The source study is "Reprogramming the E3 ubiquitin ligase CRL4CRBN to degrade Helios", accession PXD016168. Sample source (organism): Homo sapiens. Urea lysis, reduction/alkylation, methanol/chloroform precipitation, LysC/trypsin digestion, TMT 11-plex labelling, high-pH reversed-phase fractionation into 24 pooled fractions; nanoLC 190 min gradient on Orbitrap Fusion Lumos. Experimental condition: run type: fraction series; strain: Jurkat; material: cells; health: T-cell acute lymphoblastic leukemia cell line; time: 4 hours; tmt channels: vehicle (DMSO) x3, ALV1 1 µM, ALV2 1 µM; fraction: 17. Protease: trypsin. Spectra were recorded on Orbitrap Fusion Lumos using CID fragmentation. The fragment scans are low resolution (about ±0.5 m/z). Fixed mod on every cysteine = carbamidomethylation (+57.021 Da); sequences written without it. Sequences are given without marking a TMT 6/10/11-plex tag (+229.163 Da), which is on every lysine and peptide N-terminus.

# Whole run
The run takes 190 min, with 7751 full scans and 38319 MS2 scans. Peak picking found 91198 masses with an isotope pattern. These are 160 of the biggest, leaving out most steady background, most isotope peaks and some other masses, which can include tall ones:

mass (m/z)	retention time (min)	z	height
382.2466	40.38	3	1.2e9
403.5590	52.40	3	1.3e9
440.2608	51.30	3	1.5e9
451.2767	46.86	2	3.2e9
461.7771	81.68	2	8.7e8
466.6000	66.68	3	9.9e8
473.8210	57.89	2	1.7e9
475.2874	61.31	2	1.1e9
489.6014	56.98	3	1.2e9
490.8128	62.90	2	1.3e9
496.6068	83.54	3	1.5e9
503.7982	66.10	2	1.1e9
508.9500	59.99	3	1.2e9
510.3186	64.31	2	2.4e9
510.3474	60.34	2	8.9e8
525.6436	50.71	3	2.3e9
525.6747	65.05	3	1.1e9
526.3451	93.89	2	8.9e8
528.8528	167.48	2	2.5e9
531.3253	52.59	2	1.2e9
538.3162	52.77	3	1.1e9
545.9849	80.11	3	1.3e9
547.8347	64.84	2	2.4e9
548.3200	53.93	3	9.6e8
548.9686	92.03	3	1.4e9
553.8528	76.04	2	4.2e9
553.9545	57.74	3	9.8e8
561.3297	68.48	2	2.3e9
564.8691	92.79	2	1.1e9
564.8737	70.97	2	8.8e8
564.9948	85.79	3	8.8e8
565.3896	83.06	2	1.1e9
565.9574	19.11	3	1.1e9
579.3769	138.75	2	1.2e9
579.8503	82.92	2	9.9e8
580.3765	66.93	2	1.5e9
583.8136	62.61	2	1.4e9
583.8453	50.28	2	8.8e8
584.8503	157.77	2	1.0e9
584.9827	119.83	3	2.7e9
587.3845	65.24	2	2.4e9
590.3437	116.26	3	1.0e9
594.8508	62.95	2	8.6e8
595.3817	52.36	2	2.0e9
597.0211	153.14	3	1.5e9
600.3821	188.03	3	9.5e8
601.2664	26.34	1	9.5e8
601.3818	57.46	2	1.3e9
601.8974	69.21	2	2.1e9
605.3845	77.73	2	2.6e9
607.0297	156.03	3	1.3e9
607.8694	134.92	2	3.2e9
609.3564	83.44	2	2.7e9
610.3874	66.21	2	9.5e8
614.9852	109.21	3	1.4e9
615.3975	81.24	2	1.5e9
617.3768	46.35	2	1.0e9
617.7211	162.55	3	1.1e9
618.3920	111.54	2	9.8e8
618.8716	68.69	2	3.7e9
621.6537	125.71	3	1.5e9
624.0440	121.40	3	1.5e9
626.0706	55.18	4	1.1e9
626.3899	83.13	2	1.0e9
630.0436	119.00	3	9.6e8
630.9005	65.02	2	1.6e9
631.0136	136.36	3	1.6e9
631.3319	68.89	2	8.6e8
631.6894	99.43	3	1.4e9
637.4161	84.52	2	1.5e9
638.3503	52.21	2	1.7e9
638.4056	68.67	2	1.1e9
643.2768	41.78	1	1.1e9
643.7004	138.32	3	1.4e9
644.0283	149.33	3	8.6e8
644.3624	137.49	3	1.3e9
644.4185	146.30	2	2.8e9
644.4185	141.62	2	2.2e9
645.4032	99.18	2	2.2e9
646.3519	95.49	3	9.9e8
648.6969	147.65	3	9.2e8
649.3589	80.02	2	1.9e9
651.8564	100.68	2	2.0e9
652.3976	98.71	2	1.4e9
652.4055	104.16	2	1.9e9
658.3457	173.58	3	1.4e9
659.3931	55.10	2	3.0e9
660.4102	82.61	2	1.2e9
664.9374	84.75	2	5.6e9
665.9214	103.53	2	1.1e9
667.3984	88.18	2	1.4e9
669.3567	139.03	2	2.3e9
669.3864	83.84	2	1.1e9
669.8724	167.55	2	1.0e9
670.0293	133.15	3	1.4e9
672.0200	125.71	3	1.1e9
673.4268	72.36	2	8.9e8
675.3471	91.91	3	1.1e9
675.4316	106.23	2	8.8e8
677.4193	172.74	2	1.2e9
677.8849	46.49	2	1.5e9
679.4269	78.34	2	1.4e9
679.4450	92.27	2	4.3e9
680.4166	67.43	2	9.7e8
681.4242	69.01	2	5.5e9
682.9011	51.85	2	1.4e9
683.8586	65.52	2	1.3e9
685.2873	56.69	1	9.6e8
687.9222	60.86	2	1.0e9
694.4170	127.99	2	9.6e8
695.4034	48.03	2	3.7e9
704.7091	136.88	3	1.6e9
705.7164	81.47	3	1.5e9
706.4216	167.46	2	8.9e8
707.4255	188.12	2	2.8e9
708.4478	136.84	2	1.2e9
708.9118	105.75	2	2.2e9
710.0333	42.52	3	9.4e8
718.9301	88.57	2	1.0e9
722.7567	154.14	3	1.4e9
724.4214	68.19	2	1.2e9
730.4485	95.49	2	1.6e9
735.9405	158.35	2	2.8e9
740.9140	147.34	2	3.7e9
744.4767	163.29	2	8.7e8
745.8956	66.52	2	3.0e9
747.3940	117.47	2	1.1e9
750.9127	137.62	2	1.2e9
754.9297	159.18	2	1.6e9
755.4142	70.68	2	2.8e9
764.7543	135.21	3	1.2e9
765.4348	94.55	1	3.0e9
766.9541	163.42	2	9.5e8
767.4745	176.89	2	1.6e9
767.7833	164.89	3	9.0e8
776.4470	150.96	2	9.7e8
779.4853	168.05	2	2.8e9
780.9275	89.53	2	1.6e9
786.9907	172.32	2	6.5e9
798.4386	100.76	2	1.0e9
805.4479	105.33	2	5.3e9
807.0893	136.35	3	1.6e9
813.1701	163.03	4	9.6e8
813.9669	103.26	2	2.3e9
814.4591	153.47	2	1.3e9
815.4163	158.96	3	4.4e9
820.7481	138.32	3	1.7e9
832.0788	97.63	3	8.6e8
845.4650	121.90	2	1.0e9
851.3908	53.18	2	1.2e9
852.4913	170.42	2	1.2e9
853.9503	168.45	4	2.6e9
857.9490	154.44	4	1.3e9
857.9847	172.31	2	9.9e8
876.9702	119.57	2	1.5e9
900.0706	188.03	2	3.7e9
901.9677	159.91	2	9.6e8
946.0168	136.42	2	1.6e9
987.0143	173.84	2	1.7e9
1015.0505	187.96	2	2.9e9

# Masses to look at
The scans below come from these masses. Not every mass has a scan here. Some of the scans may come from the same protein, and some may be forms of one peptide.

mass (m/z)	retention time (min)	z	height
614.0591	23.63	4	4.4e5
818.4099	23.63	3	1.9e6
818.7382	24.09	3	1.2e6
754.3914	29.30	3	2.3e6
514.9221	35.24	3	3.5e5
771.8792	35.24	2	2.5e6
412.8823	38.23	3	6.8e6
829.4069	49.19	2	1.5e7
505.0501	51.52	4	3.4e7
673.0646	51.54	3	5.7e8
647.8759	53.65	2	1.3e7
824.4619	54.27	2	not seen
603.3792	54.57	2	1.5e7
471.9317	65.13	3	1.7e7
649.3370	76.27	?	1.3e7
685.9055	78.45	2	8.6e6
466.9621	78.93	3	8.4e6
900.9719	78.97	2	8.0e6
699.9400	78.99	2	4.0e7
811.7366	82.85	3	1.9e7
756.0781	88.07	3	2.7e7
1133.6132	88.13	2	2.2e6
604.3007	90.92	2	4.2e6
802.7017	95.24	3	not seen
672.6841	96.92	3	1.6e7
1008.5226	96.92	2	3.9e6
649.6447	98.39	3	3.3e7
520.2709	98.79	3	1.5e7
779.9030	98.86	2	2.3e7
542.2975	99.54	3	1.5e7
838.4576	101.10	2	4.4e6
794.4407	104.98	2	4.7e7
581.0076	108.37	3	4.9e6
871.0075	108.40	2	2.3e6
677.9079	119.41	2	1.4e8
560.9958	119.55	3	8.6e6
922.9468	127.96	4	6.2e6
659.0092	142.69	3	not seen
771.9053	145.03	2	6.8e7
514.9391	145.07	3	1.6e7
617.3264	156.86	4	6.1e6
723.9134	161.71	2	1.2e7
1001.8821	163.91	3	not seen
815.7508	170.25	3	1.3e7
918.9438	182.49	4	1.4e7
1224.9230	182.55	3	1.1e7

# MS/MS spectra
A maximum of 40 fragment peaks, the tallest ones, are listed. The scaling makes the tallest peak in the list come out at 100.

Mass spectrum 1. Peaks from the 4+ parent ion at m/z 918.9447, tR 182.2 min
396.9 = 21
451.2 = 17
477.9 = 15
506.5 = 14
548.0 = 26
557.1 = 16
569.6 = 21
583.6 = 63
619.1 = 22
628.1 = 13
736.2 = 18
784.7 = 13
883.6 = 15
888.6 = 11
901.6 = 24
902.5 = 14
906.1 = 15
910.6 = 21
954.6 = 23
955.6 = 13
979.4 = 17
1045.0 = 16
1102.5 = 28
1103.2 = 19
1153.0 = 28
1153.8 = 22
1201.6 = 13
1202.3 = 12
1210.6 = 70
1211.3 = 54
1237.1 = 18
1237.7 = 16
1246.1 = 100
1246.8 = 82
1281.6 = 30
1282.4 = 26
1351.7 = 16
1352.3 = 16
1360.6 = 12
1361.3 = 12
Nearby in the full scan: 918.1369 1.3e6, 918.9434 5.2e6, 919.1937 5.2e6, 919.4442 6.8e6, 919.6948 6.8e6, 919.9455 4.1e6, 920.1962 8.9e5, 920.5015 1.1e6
Annotated peaks: 979.4: y18^2; 1045.0: y19^2; 1102.5: y20^2; 1153.0: y21^2; 1210.6: y22^2; 1246.1: y23^2; 1360.6: y26^2; 883.6: b5; 954.6: b6; 506.5: b2 or b7^2; 557.1: y10^2 or b8^2; 1281.6: y24^2 or b22^2; 955.6: b6 M+1
Plausible peptides: {"IYCCGAGTAADTDMTTQLISSNLELHSLSTGR": 0.90}

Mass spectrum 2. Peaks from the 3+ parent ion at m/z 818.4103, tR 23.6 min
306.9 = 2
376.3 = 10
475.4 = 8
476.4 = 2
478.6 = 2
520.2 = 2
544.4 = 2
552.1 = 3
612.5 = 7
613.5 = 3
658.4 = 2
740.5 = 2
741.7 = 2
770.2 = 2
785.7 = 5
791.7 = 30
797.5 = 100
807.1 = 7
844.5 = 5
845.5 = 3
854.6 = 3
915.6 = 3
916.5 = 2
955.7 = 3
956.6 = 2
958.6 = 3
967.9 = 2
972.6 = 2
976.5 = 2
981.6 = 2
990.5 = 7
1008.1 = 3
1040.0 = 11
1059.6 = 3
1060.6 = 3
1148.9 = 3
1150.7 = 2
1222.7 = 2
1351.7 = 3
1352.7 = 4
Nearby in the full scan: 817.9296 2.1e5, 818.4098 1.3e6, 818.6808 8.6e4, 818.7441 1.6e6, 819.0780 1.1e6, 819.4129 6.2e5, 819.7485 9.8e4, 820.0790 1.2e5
Annotated peaks: 376.3: y1; 475.4: y2; 612.5: y3; 740.5: y4; 854.6: y5; 478.6: y6^2; 552.1: y7^2; 741.7: y10^2; 770.2: y11^2; 544.4: b3; 658.4: b4; 844.5: b6; 915.6: b7; 972.6: b8; 1059.6: b9; 1222.7: b10; 1351.7: b11; 1040.0: b17^2; 791.7: b13-H2O^2; 476.4: y2 M+1; 613.5: y3 M+1; 845.5: b6 M+1; 916.5: b7 M+1
Plausible peptides: {"SQVNGEAGSYEM(+15.99)TNQHVK": 0.99}

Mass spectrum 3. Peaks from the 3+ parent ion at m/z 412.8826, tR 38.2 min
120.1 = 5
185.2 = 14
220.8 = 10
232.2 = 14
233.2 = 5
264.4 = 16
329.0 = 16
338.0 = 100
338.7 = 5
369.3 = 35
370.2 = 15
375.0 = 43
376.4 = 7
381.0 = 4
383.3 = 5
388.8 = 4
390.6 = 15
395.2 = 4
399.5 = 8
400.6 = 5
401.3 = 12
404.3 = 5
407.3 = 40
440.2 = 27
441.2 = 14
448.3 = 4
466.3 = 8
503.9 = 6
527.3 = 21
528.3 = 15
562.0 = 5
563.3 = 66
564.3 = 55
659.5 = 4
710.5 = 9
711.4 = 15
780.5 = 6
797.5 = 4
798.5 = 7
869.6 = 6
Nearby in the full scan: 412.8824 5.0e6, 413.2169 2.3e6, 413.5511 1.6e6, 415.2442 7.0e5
Annotated peaks: 232.2: y2; 369.3: y3; 185.2: y3^2; 440.2: y4; 220.8: y4^2; 527.3: y5; 264.4: y5^2; 338.0: y6^2; 395.2: y7^2; 448.3: b2; 563.3: b3; 710.5: b4; 797.5: b5; 399.5: b5^2; 407.3: precursor-H2O^3; 120.1: immonium F
Plausible peptides: {"AFDFSAHGR": 0.99}

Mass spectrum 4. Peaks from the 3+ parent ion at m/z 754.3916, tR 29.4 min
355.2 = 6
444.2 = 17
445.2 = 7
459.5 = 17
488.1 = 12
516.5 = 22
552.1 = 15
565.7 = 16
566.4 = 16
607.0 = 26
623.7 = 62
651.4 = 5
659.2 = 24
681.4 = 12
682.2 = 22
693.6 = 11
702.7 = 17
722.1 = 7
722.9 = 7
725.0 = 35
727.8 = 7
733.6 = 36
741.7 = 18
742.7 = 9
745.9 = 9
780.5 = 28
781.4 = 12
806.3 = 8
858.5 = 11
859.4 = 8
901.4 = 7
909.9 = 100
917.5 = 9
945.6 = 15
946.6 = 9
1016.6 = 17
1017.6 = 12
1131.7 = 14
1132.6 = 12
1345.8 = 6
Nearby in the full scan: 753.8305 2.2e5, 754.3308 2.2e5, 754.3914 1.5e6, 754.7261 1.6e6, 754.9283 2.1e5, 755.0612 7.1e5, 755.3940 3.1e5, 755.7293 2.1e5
Annotated peaks: 444.2: y4; 858.5: y6; 945.6: y7; 1016.6: y8; 1131.7: y9; 741.7: y13^2; 681.4: b4; 780.5: b5; 917.5: b6; 459.5: b6^2; 488.1: b7^2; 516.5: b8^2; 565.7: b9^2; 623.7: b10^2; 659.2: b11^2; 702.7: b12^2; 909.9: b14^2; 725.0: b17^3; 693.6: b12-H2O^2; 722.1: b13-H2O^2; 607.0: y10-H2O^2 or b14^3; 781.4: b5 M+1; 946.6: y7 M+1; 1017.6: y8 M+1; 1132.6: y9 M+1
Plausible peptides: {"NSSYVHGGVDASGKPQEA": 0.99}

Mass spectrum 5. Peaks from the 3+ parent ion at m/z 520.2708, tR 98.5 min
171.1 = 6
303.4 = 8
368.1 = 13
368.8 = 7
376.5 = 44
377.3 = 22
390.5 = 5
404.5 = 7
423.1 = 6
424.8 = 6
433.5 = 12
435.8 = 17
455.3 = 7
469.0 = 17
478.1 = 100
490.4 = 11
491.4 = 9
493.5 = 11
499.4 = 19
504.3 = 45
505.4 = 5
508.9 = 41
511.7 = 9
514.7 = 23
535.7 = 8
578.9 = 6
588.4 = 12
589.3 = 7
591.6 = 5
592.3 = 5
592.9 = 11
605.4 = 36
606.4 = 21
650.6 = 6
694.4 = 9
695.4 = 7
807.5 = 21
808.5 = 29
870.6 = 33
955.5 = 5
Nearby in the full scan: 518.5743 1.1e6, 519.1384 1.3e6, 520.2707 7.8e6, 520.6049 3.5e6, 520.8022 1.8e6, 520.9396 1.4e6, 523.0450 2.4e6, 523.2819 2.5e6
Annotated peaks: 376.5: y1; 490.4: y2; 605.4: y3; 303.4: y3^2; 433.5: y5^2; 694.4: b3; 807.5: b4; 404.5: b4^2; 478.1: b5^2; 535.7: b6^2; 592.3: b7^2; 588.4: y3-NH3; 469.0: b5-H2O^2; 514.7: precursor-H2O^3
Plausible peptides: {"WYDLM(+15.99)DNK": 0.99}

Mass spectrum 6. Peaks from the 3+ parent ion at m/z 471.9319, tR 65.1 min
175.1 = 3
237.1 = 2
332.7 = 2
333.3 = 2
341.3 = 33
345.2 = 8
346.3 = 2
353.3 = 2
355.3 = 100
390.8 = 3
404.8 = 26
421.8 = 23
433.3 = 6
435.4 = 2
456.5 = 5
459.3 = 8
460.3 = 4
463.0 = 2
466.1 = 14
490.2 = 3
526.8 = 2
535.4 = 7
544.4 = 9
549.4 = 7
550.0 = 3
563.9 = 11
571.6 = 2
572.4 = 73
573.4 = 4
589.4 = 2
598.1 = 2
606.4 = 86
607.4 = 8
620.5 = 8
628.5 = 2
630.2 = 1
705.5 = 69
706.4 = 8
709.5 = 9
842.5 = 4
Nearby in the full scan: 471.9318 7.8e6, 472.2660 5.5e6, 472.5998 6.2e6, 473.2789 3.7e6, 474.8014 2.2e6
Annotated peaks: 175.1: y1; 435.4: y3; 549.4: y4; 606.4: y5; 705.5: y6; 842.5: y7; 421.8: y7^2; 535.4: y9^2; 345.2: b1; 459.3: b2; 572.4: b3; 709.5: b4; 355.3: b4^2; 404.8: b5^2; 433.3: b6^2; 490.2: b7^2; 563.9: b8^2; 620.5: b9^2; 589.4: y5-NH3; 544.4: a3; 466.1: precursor-H2O^3; 573.4: b3 M+1; 607.4: y5 M+1; 706.4: y6 M+1
Plausible peptides: {"DNIHVGNFLR": 0.99}

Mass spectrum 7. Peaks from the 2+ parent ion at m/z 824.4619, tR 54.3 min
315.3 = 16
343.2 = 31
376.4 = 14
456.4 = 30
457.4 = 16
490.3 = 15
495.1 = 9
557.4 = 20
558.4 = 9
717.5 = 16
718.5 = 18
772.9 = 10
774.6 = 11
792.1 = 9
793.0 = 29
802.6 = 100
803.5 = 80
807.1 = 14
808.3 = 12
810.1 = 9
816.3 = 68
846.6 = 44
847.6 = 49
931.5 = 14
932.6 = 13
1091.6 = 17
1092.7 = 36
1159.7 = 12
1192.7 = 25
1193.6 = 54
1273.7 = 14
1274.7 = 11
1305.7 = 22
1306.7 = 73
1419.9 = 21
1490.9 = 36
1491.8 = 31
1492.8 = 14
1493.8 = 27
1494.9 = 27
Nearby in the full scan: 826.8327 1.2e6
Annotated peaks: 376.4: y1; 490.3: y2; 802.6: y5; 931.5: y6; 1091.6: y7; 1192.7: y8; 1305.7: y9; 343.2: b1; 456.4: b2; 557.4: b3; 717.5: b4; 846.6: b5; 315.3: a1; 558.4: b3 M+1
Plausible peptides: {"ILTCEPSQNK": 0.99}

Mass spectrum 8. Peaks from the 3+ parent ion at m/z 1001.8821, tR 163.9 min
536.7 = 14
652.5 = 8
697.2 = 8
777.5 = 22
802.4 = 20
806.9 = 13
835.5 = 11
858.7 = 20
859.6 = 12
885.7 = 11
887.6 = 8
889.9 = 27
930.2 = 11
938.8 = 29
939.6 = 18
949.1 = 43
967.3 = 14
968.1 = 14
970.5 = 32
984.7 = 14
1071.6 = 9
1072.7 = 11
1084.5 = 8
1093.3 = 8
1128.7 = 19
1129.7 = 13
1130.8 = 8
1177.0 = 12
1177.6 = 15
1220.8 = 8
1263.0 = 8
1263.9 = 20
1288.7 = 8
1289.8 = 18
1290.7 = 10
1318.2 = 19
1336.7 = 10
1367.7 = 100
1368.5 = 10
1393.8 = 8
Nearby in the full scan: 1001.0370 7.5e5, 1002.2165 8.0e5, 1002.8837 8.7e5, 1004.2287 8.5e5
Annotated peaks: 652.5: y6; 1071.6: y11; 1128.7: y12; 1288.7: y13; 806.9: y16^2; 858.7: b14^2; 938.8: b15^2; 967.3: b16^2; 1177.0: b21^2 or y23-H2O^2; 1129.7: y12 M+1
Plausible peptides: {"AHVPTLTEEQGPLLCGPPGPAPALVPR": 0.60, "none of these": 0.40}

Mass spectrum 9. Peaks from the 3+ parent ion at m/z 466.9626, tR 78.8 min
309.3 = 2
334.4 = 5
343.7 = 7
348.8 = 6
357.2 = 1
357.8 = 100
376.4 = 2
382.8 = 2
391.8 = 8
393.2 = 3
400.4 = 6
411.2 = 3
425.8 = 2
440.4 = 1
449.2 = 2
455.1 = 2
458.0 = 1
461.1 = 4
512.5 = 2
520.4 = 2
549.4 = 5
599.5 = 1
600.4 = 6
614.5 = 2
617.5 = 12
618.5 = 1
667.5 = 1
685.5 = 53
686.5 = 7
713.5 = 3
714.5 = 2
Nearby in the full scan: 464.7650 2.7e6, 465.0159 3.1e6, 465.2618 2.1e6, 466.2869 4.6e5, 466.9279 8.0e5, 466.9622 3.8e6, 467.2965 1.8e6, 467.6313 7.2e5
Annotated peaks: 617.5: y4; 357.8: y5^2; 400.4: b2; 685.5: b5; 391.8: b6^2; 512.5: b9^2; 334.4: b5-H2O^2; 382.8: b6-H2O^2; 618.5: y4 M+1; 686.5: b5 M+1
Plausible peptides: {"LGLTAPPGSK": 0.99}

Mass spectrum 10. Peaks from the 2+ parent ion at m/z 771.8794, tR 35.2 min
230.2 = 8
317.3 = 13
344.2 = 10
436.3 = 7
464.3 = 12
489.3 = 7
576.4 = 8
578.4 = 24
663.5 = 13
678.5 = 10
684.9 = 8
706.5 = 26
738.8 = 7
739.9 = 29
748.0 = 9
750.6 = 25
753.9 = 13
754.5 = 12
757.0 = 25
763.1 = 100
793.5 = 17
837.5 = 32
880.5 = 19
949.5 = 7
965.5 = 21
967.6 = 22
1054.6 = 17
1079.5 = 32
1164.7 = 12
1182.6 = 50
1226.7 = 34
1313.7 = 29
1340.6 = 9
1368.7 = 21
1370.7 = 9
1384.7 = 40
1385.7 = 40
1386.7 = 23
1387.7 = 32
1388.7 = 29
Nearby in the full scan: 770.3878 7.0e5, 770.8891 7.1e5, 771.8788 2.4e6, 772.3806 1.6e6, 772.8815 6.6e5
Annotated peaks: 489.3: y3; 576.4: y4; 663.5: y5; 750.6: y6; 837.5: y7; 965.5: y8; 1079.5: y9; 1226.7: y10; 317.3: b1; 464.3: b2; 578.4: b3; 706.5: b4; 793.5: b5; 880.5: b6; 967.6: b7; 1054.6: b8; 1182.6: b9; 1368.7: b10; 344.2: y2-NH3; 949.5: b7-H2O; 1164.7: b9-H2O; 436.3: a2; 678.5: a4; 763.1: precursor-H2O^2
Plausible peptides: {"SFNQSSSSQWR": 0.99}

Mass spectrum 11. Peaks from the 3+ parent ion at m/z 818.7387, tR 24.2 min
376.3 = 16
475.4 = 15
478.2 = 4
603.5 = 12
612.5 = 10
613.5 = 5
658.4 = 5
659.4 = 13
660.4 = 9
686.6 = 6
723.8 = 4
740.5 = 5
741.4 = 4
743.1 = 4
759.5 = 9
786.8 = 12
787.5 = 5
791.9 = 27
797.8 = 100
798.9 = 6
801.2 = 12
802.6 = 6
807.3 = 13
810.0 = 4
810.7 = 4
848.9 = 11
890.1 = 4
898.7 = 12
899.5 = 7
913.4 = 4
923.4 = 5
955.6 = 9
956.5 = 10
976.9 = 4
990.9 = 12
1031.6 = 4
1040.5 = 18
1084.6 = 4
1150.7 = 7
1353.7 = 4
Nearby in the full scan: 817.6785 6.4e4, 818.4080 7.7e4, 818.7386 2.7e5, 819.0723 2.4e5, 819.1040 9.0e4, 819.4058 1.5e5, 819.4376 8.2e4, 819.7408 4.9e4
Relative to scan 2, this peptide measures about 0.99 Da heavier. The peaks in common include that scan's y1, y2, y3 and y4.
Annotated peaks: 376.3: y1; 475.4: y2; 612.5: y3; 740.5: y4; 955.6: y6; 898.7: y14^2; 659.4: b4; 801.2: b13^2; 990.9: b16^2; 1084.6: y7-H2O; 603.5: b10-H2O^2; 791.9: b13-H2O^2; 848.9: b14-H2O^2; 613.5: y3 M+1
Plausible peptides: {"SQVN(+0.98)GEAGSYEM(+15.99)TNQHVK": 0.85, "none of these": 0.15}

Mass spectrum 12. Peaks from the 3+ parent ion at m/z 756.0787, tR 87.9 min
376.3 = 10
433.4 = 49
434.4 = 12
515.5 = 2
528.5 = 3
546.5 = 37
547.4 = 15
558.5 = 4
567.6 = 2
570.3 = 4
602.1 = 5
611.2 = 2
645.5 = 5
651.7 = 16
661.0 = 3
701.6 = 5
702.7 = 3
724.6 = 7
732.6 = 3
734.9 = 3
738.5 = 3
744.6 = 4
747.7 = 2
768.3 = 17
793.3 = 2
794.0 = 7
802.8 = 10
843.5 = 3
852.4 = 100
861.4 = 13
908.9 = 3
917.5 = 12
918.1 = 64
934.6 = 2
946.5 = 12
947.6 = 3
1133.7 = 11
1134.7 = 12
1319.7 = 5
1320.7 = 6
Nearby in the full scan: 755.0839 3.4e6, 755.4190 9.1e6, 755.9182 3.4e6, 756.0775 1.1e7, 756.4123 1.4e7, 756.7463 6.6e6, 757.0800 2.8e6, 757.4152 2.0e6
Annotated peaks: 376.3: y1; 433.4: y2; 546.5: y3; 645.5: y4; 732.6: y5; 1133.7: y9; 1319.7: b10; 724.6: b11^2; 768.3: b12^2; 861.4: b14^2; 917.5: b15^2; 528.5: y3-H2O; 651.7: b10-H2O^2; 852.4: b14-H2O^2; 434.4: y2 M+1; 547.4: y3 M+1
Plausible peptides: {"ETDQTETVSVQSSVLGK": 0.90}

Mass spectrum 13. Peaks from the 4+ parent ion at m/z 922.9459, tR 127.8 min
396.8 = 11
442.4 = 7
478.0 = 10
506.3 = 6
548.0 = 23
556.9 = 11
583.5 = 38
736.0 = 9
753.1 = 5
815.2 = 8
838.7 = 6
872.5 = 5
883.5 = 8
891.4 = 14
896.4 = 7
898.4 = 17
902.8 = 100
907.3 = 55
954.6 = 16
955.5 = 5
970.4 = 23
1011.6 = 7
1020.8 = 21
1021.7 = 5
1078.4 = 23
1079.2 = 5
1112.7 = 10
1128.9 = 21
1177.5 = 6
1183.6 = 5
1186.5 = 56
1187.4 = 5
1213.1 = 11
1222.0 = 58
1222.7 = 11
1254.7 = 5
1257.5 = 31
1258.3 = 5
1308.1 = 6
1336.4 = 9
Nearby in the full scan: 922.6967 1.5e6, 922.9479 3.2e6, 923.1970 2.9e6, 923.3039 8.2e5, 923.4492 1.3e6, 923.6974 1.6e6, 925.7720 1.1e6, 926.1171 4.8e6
Annotated peaks: 883.5: b5; 954.6: b6; 478.0: b6^2; 1011.6: b7; 1183.6: b9; 1254.7: b10; 736.0: b12^2; 970.4: y18-H2O^2; 556.9: y10^2 or b8^2; 1112.7: y10 or b8; 955.5: b6 M+1
Plausible peptides: {"IYCCGAGTAADTDM(+15.99)TTQLISSNLELHSLSTGR": 0.70, "none of these": 0.30}

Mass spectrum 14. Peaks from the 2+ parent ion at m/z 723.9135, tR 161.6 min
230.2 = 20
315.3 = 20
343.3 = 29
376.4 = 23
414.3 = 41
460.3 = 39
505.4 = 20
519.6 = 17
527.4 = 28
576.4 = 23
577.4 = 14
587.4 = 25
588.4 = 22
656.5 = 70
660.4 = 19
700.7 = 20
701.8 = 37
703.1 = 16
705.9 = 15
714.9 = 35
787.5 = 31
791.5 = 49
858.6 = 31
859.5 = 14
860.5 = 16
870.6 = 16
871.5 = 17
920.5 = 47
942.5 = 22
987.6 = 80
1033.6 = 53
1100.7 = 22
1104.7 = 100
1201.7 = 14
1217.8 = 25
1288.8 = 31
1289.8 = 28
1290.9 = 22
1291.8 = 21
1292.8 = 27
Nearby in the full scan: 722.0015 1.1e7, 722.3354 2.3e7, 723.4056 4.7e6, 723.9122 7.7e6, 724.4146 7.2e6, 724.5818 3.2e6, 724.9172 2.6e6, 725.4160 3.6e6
Annotated peaks: 460.3: y4; 660.4: y6; 791.5: y7; 920.5: y8; 1033.6: y9; 1104.7: y10; 343.3: b1; 414.3: b2; 527.4: b3; 656.5: b4; 787.5: b5; 858.6: b6; 987.6: b7; 1100.7: b8; 1201.7: b9; 315.3: a1; 714.9: precursor-H2O^2; 859.5: b6 M+1
Plausible peptides: {"LALEMAELTAR": 0.99}

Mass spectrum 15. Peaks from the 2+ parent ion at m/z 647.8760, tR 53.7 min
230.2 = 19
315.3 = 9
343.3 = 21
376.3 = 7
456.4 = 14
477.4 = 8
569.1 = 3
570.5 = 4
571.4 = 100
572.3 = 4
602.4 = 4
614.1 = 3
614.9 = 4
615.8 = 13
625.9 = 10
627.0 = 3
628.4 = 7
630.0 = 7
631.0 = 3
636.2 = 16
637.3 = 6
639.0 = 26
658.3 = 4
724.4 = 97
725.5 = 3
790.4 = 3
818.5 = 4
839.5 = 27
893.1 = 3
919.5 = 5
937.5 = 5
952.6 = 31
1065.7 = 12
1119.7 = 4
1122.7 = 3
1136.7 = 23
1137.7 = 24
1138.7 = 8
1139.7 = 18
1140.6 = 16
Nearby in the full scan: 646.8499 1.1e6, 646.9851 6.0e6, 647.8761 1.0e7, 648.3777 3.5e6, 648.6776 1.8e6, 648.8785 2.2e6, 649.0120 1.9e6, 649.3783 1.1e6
Annotated peaks: 376.3: y1; 477.4: y2; 724.4: y4; 839.5: y5; 952.6: y6; 343.3: b1; 456.4: b2; 571.4: b3; 818.5: b5; 919.5: b6; 315.3: a1; 790.4: a5; 639.0: precursor-H2O^2; 572.3: b3 M+1; 725.5: y4 M+1
Plausible peptides: {"LLDSCTK": 0.99}

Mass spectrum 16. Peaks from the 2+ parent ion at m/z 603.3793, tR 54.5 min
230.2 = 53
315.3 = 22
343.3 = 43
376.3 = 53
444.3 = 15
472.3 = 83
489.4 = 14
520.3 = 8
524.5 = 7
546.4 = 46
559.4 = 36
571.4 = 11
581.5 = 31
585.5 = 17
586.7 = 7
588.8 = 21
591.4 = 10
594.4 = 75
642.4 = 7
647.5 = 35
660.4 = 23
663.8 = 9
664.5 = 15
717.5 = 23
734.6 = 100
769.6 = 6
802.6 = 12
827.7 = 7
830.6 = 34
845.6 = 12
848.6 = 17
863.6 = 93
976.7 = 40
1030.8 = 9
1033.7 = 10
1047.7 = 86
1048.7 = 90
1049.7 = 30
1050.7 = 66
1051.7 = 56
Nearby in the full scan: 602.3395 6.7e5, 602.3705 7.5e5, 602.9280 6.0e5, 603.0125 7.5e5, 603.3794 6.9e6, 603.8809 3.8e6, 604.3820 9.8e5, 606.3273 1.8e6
Annotated peaks: 376.3: y1; 489.4: y2; 546.4: y3; 647.5: y4; 734.6: y5; 863.6: y6; 343.3: b1; 472.3: b2; 559.4: b3; 660.4: b4; 717.5: b5; 830.6: b6; 845.6: y6-H2O; 642.4: b4-H2O; 315.3: a1; 444.3: a2; 802.6: a6; 594.4: precursor-H2O^2
Plausible peptides: {"LESTGLK": 0.99}

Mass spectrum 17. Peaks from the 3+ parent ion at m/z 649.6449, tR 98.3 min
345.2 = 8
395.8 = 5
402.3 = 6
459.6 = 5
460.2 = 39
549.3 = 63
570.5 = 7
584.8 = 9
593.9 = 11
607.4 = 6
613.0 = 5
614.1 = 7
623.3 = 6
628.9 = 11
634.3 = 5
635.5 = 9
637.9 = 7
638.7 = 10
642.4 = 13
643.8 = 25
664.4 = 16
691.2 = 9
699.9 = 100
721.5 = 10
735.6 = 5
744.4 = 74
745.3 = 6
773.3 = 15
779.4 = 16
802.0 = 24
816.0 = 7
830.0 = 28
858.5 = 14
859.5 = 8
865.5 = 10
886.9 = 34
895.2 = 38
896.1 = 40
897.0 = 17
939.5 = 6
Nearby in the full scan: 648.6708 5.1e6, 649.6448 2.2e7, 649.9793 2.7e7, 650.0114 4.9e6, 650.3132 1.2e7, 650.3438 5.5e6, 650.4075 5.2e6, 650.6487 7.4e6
Annotated peaks: 402.3: y4; 549.3: y5; 664.4: y6; 779.4: y7; 570.5: y10^2; 614.1: y11^2; 744.4: y13^2; 802.0: y14^2; 345.2: b1; 460.2: b2; 607.4: b3; 721.5: b4; 865.5: b6; 584.8: b8^2; 642.4: b9^2; 699.9: b10^2; 773.3: b11^2; 830.0: b12^2; 858.5: b13^2; 886.9: b14^2; 643.8: precursor-H2O^3
Plausible peptides: {"DDFNSGFRDDFLGGR": 0.99}

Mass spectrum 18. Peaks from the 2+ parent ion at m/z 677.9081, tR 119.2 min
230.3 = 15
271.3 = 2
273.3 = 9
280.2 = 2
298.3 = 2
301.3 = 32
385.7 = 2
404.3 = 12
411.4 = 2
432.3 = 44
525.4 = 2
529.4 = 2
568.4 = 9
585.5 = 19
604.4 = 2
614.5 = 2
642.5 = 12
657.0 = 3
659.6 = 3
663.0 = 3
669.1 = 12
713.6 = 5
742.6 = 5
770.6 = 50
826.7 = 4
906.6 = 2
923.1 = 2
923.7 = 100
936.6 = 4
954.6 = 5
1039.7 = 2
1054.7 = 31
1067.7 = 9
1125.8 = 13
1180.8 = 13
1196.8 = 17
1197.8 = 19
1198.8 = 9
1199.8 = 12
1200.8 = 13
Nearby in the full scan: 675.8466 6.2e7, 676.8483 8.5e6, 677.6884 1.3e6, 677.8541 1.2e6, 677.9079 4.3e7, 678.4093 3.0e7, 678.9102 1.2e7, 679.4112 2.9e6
Annotated peaks: 585.5: y5; 713.6: y6; 826.7: y7; 923.7: y8; 1054.7: y9; 301.3: b1; 432.3: b2; 529.4: b3; 642.5: b4; 770.6: b5; 954.6: b7; 1067.7: b8; 1180.8: b9; 271.3: y2-NH3; 568.4: y5-NH3; 906.6: y8-NH3; 936.6: b7-H2O; 273.3: a1; 404.3: a2; 614.5: a4; 742.6: a5; 1039.7: a8; 669.1: precursor-H2O^2
Plausible peptides: {"AMPLQPSILR": 0.99}

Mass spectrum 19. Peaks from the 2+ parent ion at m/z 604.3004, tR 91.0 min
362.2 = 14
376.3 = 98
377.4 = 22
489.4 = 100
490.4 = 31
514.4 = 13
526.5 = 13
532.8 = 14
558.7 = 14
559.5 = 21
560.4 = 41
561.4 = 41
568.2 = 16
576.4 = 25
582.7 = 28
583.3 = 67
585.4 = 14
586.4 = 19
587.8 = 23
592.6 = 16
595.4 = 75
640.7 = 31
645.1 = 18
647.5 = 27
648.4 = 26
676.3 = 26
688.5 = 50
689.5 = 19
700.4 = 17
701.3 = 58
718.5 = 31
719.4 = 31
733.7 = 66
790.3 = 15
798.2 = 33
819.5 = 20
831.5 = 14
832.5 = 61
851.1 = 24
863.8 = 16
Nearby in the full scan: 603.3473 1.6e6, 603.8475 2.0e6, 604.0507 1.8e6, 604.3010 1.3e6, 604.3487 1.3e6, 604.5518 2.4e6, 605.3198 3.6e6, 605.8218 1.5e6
Annotated peaks: 490.4: y4; 561.4: y5; 831.5: y9; 377.4: b1; 576.4: b4; 647.5: b5; 718.5: b6; 700.4: b6-H2O; 595.4: precursor-H2O^2
Plausible peptides: {"M(+15.99)GAAAAEADR": 0.25, "none of these": 0.75}

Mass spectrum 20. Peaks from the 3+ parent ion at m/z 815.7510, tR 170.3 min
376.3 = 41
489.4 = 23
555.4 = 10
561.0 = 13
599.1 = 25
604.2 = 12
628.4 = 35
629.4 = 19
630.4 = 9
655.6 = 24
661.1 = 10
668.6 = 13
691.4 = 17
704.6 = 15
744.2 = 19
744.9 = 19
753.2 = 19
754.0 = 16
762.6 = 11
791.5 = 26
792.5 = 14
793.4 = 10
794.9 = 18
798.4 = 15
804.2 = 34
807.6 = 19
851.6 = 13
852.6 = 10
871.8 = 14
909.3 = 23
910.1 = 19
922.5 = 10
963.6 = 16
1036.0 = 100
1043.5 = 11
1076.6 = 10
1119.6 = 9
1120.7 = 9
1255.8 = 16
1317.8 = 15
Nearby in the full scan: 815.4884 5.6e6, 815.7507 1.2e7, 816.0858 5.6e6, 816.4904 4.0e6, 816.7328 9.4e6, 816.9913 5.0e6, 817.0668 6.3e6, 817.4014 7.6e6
Annotated peaks: 376.3: y1; 489.4: y2; 704.6: y4; 851.6: y5; 661.1: y10^2; 599.1: b9^2; 655.6: b10^2; 871.8: b14^2; 1119.6: y8-NH3
Plausible peptides: {"EGTYDGSWALADVM(+15.99)SQLK": 0.90}

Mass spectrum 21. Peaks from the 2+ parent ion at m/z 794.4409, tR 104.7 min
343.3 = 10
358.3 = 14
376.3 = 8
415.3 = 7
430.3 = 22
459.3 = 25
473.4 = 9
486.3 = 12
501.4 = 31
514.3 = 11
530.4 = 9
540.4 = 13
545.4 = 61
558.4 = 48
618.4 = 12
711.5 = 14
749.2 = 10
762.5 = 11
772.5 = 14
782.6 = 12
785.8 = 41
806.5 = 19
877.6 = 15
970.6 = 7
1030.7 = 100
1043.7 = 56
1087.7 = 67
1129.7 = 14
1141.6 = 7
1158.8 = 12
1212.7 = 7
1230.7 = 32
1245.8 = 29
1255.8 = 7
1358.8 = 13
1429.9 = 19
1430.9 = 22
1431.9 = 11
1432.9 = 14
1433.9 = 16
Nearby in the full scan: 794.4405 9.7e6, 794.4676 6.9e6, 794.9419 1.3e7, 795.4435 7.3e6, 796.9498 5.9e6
Annotated peaks: 545.4: y5; 1030.7: y9; 1129.7: y10; 1230.7: y11; 358.3: b1; 459.3: b2; 558.4: b3; 1043.7: b7; 1255.8: b9; 415.3: y4-NH3; 1212.7: y11-H2O; 540.4: b3-H2O; 530.4: a3; 785.8: precursor-H2O^2
Plausible peptides: {"QTVPCLDIVTGR": 0.90}

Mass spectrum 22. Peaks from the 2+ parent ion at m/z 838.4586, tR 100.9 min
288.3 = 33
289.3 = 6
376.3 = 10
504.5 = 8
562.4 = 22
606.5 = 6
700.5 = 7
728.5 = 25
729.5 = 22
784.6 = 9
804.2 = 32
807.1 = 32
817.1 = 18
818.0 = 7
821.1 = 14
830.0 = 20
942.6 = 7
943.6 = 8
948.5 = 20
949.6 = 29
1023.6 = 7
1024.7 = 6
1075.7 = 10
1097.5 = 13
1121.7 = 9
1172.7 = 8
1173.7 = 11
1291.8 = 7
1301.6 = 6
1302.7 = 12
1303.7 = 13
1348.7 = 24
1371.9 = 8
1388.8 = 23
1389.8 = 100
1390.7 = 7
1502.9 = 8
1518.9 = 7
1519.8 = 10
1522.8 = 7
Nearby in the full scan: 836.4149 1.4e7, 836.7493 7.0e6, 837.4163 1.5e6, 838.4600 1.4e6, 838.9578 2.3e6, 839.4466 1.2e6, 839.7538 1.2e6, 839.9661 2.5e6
Annotated peaks: 288.3: y2; 504.5: y4; 948.5: y8; 728.5: b6; 942.6: b8; 1172.7: b10; 1388.8: b12; 700.5: a6
Plausible peptides: {"VGGLGDTITETDLR": 0.70, "none of these": 0.30}

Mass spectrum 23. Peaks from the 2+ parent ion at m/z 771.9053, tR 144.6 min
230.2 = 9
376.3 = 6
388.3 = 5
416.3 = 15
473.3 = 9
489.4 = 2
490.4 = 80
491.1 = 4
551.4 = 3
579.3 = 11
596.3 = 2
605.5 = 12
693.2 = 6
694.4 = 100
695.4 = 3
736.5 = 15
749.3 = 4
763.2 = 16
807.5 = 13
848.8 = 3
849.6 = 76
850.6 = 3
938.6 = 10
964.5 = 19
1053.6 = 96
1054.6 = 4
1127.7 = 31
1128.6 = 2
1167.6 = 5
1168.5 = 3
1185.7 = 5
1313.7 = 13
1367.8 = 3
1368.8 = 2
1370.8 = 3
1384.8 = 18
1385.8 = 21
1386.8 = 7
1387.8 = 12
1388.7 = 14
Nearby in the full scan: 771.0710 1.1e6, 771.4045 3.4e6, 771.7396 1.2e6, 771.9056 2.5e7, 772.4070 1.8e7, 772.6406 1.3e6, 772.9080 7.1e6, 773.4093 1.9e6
Compared with scan 5, this peptide measures about 15.99 Da lighter. The peaks in common include that scan's b3, b4, y1, y2 and y3.
Annotated peaks: 376.3: y1; 490.4: y2; 605.5: y3; 736.5: y4; 849.6: y5; 964.5: y6; 1127.7: y7; 416.3: b1; 579.3: b2; 694.4: b3; 807.5: b4; 938.6: b5; 1053.6: b6; 1167.6: b7; 473.3: y2-NH3; 388.3: a1; 551.4: a2; 763.2: precursor-H2O^2; 695.4: b3 M+1; 850.6: y5 M+1; 1054.6: b6 M+1; 1128.6: y7 M+1; 1168.5: b7 M+1
Plausible peptides: {"WYDLMDNK": 0.99}

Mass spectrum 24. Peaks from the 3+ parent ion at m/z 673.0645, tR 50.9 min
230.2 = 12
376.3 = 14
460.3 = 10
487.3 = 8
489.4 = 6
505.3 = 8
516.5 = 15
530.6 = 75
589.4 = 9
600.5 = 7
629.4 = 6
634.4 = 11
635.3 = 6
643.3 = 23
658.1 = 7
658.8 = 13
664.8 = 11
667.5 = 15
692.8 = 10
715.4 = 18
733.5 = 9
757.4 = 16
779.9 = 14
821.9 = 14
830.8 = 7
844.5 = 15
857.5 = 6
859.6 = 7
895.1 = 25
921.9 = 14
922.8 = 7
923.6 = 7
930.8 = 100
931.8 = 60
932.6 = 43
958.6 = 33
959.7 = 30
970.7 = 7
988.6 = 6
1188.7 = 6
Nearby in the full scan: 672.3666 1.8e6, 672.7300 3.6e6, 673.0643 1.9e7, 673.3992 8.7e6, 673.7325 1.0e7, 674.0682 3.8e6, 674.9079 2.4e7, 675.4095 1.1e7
Annotated peaks: 376.3: y1; 505.3: y2; 634.4: y3; 733.5: y4; 958.6: y6; 658.8: y7^2; 779.9: y9^2; 460.3: b2; 589.4: b3; 530.6: b5^2; 643.3: b7^2; 692.8: b8^2; 757.4: b9^2; 821.9: b10^2; 487.3: y2-H2O; 715.4: y8^2 or y4-H2O; 844.5: y10^2 or y5-NH3; 635.3: y3 M+1
Plausible peptides: {"TEELKPQVEEK": 0.99}

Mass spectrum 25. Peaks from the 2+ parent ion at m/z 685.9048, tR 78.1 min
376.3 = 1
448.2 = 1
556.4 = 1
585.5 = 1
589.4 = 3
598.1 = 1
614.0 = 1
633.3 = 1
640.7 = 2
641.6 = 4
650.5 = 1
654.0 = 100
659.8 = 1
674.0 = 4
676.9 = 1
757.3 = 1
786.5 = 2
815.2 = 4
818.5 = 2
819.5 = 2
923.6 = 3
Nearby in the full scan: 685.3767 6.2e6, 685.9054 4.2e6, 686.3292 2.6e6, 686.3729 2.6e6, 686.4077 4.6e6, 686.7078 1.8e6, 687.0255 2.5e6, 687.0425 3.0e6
Annotated peaks: 923.6: y8; 786.5: b5
Plausible peptides: {"AM(+15.99)PLQPSILR": 0.60, "none of these": 0.40}

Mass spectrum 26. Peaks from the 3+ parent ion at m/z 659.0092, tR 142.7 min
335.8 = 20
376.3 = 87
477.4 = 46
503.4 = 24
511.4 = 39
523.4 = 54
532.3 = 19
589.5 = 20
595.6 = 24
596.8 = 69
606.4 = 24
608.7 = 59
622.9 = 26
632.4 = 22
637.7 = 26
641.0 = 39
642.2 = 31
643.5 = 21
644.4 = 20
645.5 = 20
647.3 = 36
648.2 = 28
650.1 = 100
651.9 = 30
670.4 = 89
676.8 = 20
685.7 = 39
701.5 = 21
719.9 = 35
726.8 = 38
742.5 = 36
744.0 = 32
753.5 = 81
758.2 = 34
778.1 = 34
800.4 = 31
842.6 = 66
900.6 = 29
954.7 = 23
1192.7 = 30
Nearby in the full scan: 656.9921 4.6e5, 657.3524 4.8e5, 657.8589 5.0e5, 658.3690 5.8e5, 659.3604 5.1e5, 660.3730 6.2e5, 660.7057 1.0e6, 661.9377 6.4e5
Annotated peaks: 376.3: y1; 523.4: y2; 670.4: y3; 335.8: y3^2; 503.4: b2; 900.6: b6; 532.3: b7^2; 1192.7: b8; 596.8: b8^2; 726.8: b10^2; 800.4: b11^2
Plausible peptides: {"LCPGDQYEIFM(+15.99)K": 0.99}

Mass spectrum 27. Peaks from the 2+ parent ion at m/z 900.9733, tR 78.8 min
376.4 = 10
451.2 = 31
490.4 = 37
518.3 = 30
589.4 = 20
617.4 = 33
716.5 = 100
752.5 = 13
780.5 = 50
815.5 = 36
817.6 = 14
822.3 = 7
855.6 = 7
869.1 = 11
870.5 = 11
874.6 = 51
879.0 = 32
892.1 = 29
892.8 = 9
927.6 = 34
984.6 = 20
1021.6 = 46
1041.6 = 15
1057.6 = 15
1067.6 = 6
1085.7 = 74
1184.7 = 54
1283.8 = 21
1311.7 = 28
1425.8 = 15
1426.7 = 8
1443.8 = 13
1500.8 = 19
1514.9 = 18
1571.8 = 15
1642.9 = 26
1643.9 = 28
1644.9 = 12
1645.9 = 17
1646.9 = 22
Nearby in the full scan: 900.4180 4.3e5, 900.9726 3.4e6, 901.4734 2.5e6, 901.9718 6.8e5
Annotated peaks: 376.4: y1; 490.4: y2; 716.5: y4; 817.6: y5; 874.6: y6; 1021.6: y7; 1184.7: y8; 1283.8: y9; 1443.8: y10; 1500.8: y11; 518.3: b3; 617.4: b4; 780.5: b5; 927.6: b6; 984.6: b7; 1085.7: b8; 1311.7: b10; 1425.8: b11; 1067.6: b8-H2O; 589.4: a4; 752.5: a5; 1057.6: a8; 892.1: precursor-H2O^2
Plausible peptides: {"AGCVYFGTPENK": 0.99}

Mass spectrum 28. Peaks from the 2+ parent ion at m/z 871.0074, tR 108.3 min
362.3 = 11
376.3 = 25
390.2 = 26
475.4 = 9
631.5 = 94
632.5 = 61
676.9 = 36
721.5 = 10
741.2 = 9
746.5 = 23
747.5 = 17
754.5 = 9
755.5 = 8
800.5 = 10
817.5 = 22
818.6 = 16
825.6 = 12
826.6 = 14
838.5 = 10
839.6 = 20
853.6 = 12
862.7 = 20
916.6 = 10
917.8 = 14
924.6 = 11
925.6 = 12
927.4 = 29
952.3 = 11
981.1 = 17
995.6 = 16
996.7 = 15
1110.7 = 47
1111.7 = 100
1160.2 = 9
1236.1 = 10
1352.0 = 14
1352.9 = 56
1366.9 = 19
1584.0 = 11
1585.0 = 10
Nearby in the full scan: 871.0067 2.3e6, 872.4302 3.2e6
Annotated peaks: 376.3: y1; 475.4: y2; 631.5: y4; 746.5: y5; 817.5: y6; 916.6: y7; 1352.0: y12; 676.9: y12^2; 390.2: b1; 754.5: b5; 825.6: b6; 924.6: b7; 995.6: b8; 1110.7: b9; 800.5: y6-NH3; 362.3: a1
Plausible peptides: {"CPGPLAVAN(+0.98)GVVK": 0.99}

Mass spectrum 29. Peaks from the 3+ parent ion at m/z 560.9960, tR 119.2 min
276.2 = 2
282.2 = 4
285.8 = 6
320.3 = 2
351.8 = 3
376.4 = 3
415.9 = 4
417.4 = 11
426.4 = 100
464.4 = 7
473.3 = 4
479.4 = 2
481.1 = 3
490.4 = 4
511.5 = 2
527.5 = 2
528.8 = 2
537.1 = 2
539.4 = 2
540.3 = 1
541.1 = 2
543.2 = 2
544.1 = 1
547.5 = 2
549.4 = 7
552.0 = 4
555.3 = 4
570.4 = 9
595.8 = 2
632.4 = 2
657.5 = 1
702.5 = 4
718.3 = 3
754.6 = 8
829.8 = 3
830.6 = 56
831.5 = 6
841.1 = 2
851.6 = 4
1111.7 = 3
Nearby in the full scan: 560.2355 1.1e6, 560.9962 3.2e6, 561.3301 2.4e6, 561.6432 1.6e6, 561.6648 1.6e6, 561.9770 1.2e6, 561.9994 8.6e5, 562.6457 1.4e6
Annotated peaks: 376.4: y1; 473.3: y2; 570.4: y3; 285.8: y3^2; 657.5: y4; 754.6: y5; 851.6: y6; 426.4: y6^2; 490.4: y7^2; 702.5: b4; 830.6: b5; 415.9: b5^2; 464.4: b6^2; 1111.7: b8; 417.4: y6-H2O^2; 831.5: b5 M+1
Plausible peptides: {"DPIFQPPSPPK": 0.99}

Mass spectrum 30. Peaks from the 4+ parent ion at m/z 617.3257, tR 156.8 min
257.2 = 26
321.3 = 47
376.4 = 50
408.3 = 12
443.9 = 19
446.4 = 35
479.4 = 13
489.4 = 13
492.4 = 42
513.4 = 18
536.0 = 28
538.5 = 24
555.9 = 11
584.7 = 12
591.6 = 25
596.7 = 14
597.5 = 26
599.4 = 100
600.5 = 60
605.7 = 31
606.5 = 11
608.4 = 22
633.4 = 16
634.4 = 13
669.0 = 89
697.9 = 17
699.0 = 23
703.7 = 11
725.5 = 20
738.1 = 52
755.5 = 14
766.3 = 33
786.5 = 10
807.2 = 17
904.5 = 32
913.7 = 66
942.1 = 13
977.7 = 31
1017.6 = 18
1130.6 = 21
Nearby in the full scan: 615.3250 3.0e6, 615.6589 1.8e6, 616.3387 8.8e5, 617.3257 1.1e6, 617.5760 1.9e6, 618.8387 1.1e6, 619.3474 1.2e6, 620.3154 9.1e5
Annotated peaks: 376.4: y1; 513.4: y2; 257.2: y2^2; 321.3: y4^2; 479.4: y7^2; 536.0: y8^2; 669.0: y10^2; 446.4: y10^3; 725.5: y11^2; 633.4: b3; 904.5: b6; 1017.6: b7; 1130.6: b8; 699.0: b10^2; 755.5: b11^2; 913.7: b14^2; 942.1: b15^2; 977.7: b16^2; 697.9: b17^3; 591.6: y9-H2O^2
Plausible peptides: {"CQDLSALLHELSNDGAHK": 0.99}

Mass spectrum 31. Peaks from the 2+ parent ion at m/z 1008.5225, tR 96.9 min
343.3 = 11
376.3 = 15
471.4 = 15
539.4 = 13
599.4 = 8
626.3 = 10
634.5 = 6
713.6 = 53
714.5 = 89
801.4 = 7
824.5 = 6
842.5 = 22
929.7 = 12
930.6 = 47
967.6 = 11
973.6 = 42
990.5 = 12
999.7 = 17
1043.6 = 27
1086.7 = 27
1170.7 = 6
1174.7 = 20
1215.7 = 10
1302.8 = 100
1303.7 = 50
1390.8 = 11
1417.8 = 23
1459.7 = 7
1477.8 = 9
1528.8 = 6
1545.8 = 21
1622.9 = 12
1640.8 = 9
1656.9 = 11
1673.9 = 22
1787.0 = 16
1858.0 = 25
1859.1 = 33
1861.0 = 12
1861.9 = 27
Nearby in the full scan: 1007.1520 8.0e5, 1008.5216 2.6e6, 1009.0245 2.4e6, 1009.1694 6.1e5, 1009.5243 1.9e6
Annotated peaks: 376.3: y1; 539.4: y2; 626.3: y3; 713.6: y4; 842.5: y5; 973.6: y6; 1086.7: y7; 1215.7: y8; 1302.8: y9; 1417.8: y10; 1545.8: y11; 1673.9: y12; 343.3: b1; 471.4: b2; 599.4: b3; 714.5: b4; 801.4: b5; 930.6: b6; 1043.6: b7; 1174.7: b8; 1390.8: b10; 1477.8: b11; 1640.8: b12; 824.5: y5-H2O; 1528.8: y11-NH3; 1656.9: y12-NH3; 1459.7: b11-H2O; 1622.9: b12-H2O; 999.7: precursor-H2O^2
Plausible peptides: {"LQQDSEIMESSYK": 0.99}

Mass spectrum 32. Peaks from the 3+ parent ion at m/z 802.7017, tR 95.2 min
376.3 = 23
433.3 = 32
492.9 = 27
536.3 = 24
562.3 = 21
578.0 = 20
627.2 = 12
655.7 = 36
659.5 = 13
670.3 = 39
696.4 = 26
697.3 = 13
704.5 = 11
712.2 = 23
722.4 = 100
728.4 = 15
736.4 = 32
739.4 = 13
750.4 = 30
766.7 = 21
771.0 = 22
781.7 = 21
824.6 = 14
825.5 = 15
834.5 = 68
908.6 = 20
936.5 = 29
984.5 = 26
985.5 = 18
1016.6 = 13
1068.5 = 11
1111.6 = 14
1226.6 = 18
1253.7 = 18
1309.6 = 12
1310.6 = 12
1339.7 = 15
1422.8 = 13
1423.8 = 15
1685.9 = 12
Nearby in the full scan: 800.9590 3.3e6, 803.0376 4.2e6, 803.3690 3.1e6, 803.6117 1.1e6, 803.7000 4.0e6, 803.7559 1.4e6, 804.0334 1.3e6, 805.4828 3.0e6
Annotated peaks: 376.3: y1; 536.3: y2; 696.4: y3; 824.6: y4; 984.5: y5; 492.9: y5^2; 578.0: y7^2; 659.5: y8^2; 728.4: b4; 627.2: b8^2; 1309.6: b9; 655.7: b9^2; 1422.8: b10; 712.2: b10^2; 697.3: y3 M+1; 985.5: y5 M+1; 1310.6: b9 M+1; 1423.8: b10 M+1
Plausible peptides: {"EQIQMDDYGLCQCCK": 0.99}

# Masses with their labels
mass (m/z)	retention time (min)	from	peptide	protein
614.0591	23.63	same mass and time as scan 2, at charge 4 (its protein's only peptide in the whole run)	SQVNGEAGSYEM(+15.99)TNQHVK	CTDSPL2 (rests on one peptide)
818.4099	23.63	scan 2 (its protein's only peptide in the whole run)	SQVNGEAGSYEM(+15.99)TNQHVK	CTDSPL2 (rests on one peptide)
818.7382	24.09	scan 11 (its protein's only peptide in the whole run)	SQVN(+0.98)GEAGSYEM(+15.99)TNQHVK	CTDSPL2 (rests on one peptide)
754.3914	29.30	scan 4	NSSYVHGGVDASGKPQEA	G3BP2
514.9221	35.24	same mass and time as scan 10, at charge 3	SFNQSSSSQWR	RBM7
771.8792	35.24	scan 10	SFNQSSSSQWR	RBM7
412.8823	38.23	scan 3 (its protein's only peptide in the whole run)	AFDFSAHGR	PUS3 (rests on one peptide)
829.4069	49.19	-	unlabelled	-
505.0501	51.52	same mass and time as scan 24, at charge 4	TEELKPQVEEK	G3BP2
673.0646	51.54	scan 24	TEELKPQVEEK	G3BP2
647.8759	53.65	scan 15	LLDSCTK	CCT4
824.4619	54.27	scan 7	ILTCEPSQNK	PRIMPOL
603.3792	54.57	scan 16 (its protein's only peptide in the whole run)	LESTGLK	GCFC2 (rests on one peptide)
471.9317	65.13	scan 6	DNIHVGNFLR	PRIMPOL
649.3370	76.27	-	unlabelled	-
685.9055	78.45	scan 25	AM(+15.99)PLQPSILR (uncertain)	POLD2, if the peptide is right
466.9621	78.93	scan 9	LGLTAPPGSK	SH3BGRL
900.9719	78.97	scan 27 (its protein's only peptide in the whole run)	AGCVYFGTPENK	TNFAIP3 (rests on one peptide)
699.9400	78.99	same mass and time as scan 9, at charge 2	LGLTAPPGSK	SH3BGRL
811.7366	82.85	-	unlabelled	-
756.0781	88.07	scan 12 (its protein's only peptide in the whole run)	ETDQTETVSVQSSVLGK	SUPT20H (rests on one peptide)
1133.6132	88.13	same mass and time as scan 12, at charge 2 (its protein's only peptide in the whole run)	ETDQTETVSVQSSVLGK	SUPT20H (rests on one peptide)
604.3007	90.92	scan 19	M(+15.99)GAAAAEADR (only a guess)	RBM7, if the peptide is right
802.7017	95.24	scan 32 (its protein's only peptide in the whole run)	EQIQMDDYGLCQCCK	GLMN (rests on one peptide)
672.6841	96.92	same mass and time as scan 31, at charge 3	LQQDSEIMESSYK	PIGK
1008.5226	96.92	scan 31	LQQDSEIMESSYK	PIGK
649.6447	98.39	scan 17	DDFNSGFRDDFLGGR	EIF4H
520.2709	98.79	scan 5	WYDLM(+15.99)DNK	ESYT1
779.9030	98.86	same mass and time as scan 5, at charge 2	WYDLM(+15.99)DNK	ESYT1
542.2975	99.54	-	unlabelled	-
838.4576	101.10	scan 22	VGGLGDTITETDLR (uncertain)	RBM22, if the peptide is right
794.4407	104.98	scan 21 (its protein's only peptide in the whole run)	QTVPCLDIVTGR	KBTBD8 (rests on one peptide)
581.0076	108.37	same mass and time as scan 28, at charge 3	CPGPLAVAN(+0.98)GVVK	SEC23IP
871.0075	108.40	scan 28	CPGPLAVAN(+0.98)GVVK	SEC23IP
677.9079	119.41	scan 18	AMPLQPSILR	POLD2
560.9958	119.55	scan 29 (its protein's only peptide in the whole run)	DPIFQPPSPPK	FPGS (rests on one peptide)
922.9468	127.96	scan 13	IYCCGAGTAADTDM(+15.99)TTQLISSNLELHSLSTGR (uncertain)	PSMB7, if the peptide is right
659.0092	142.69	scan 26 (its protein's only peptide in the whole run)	LCPGDQYEIFM(+15.99)K	RIPOR2 (rests on one peptide)
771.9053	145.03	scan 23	WYDLMDNK	ESYT1
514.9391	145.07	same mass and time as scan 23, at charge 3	WYDLMDNK	ESYT1
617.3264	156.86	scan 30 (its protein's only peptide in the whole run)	CQDLSALLHELSNDGAHK	KCTD20 (rests on one peptide)
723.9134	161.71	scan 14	LALEMAELTAR	MSN
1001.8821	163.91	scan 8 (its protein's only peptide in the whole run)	AHVPTLTEEQGPLLCGPPGPAPALVPR (uncertain)	TRAK1, if the peptide is right (rests on one peptide)
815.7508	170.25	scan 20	EGTYDGSWALADVM(+15.99)SQLK	DDX27
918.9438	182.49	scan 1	IYCCGAGTAADTDMTTQLISSNLELHSLSTGR	PSMB7
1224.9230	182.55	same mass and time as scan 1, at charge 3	IYCCGAGTAADTDMTTQLISSNLELHSLSTGR	PSMB7

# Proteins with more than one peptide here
- Scans 4 and 24: 2 peptides of Ras GTPase-activating protein-binding protein 2 (G3BP2, Q9UN86). These scans cover residues 37-54 and 206-216 of its 482 residues.
- Scans 6 and 7: 2 peptides of DNA-directed primase/polymerase protein (PRIMPOL, Q96LW4). These scans cover residues 181-190 and 343-352 of its 560 residues.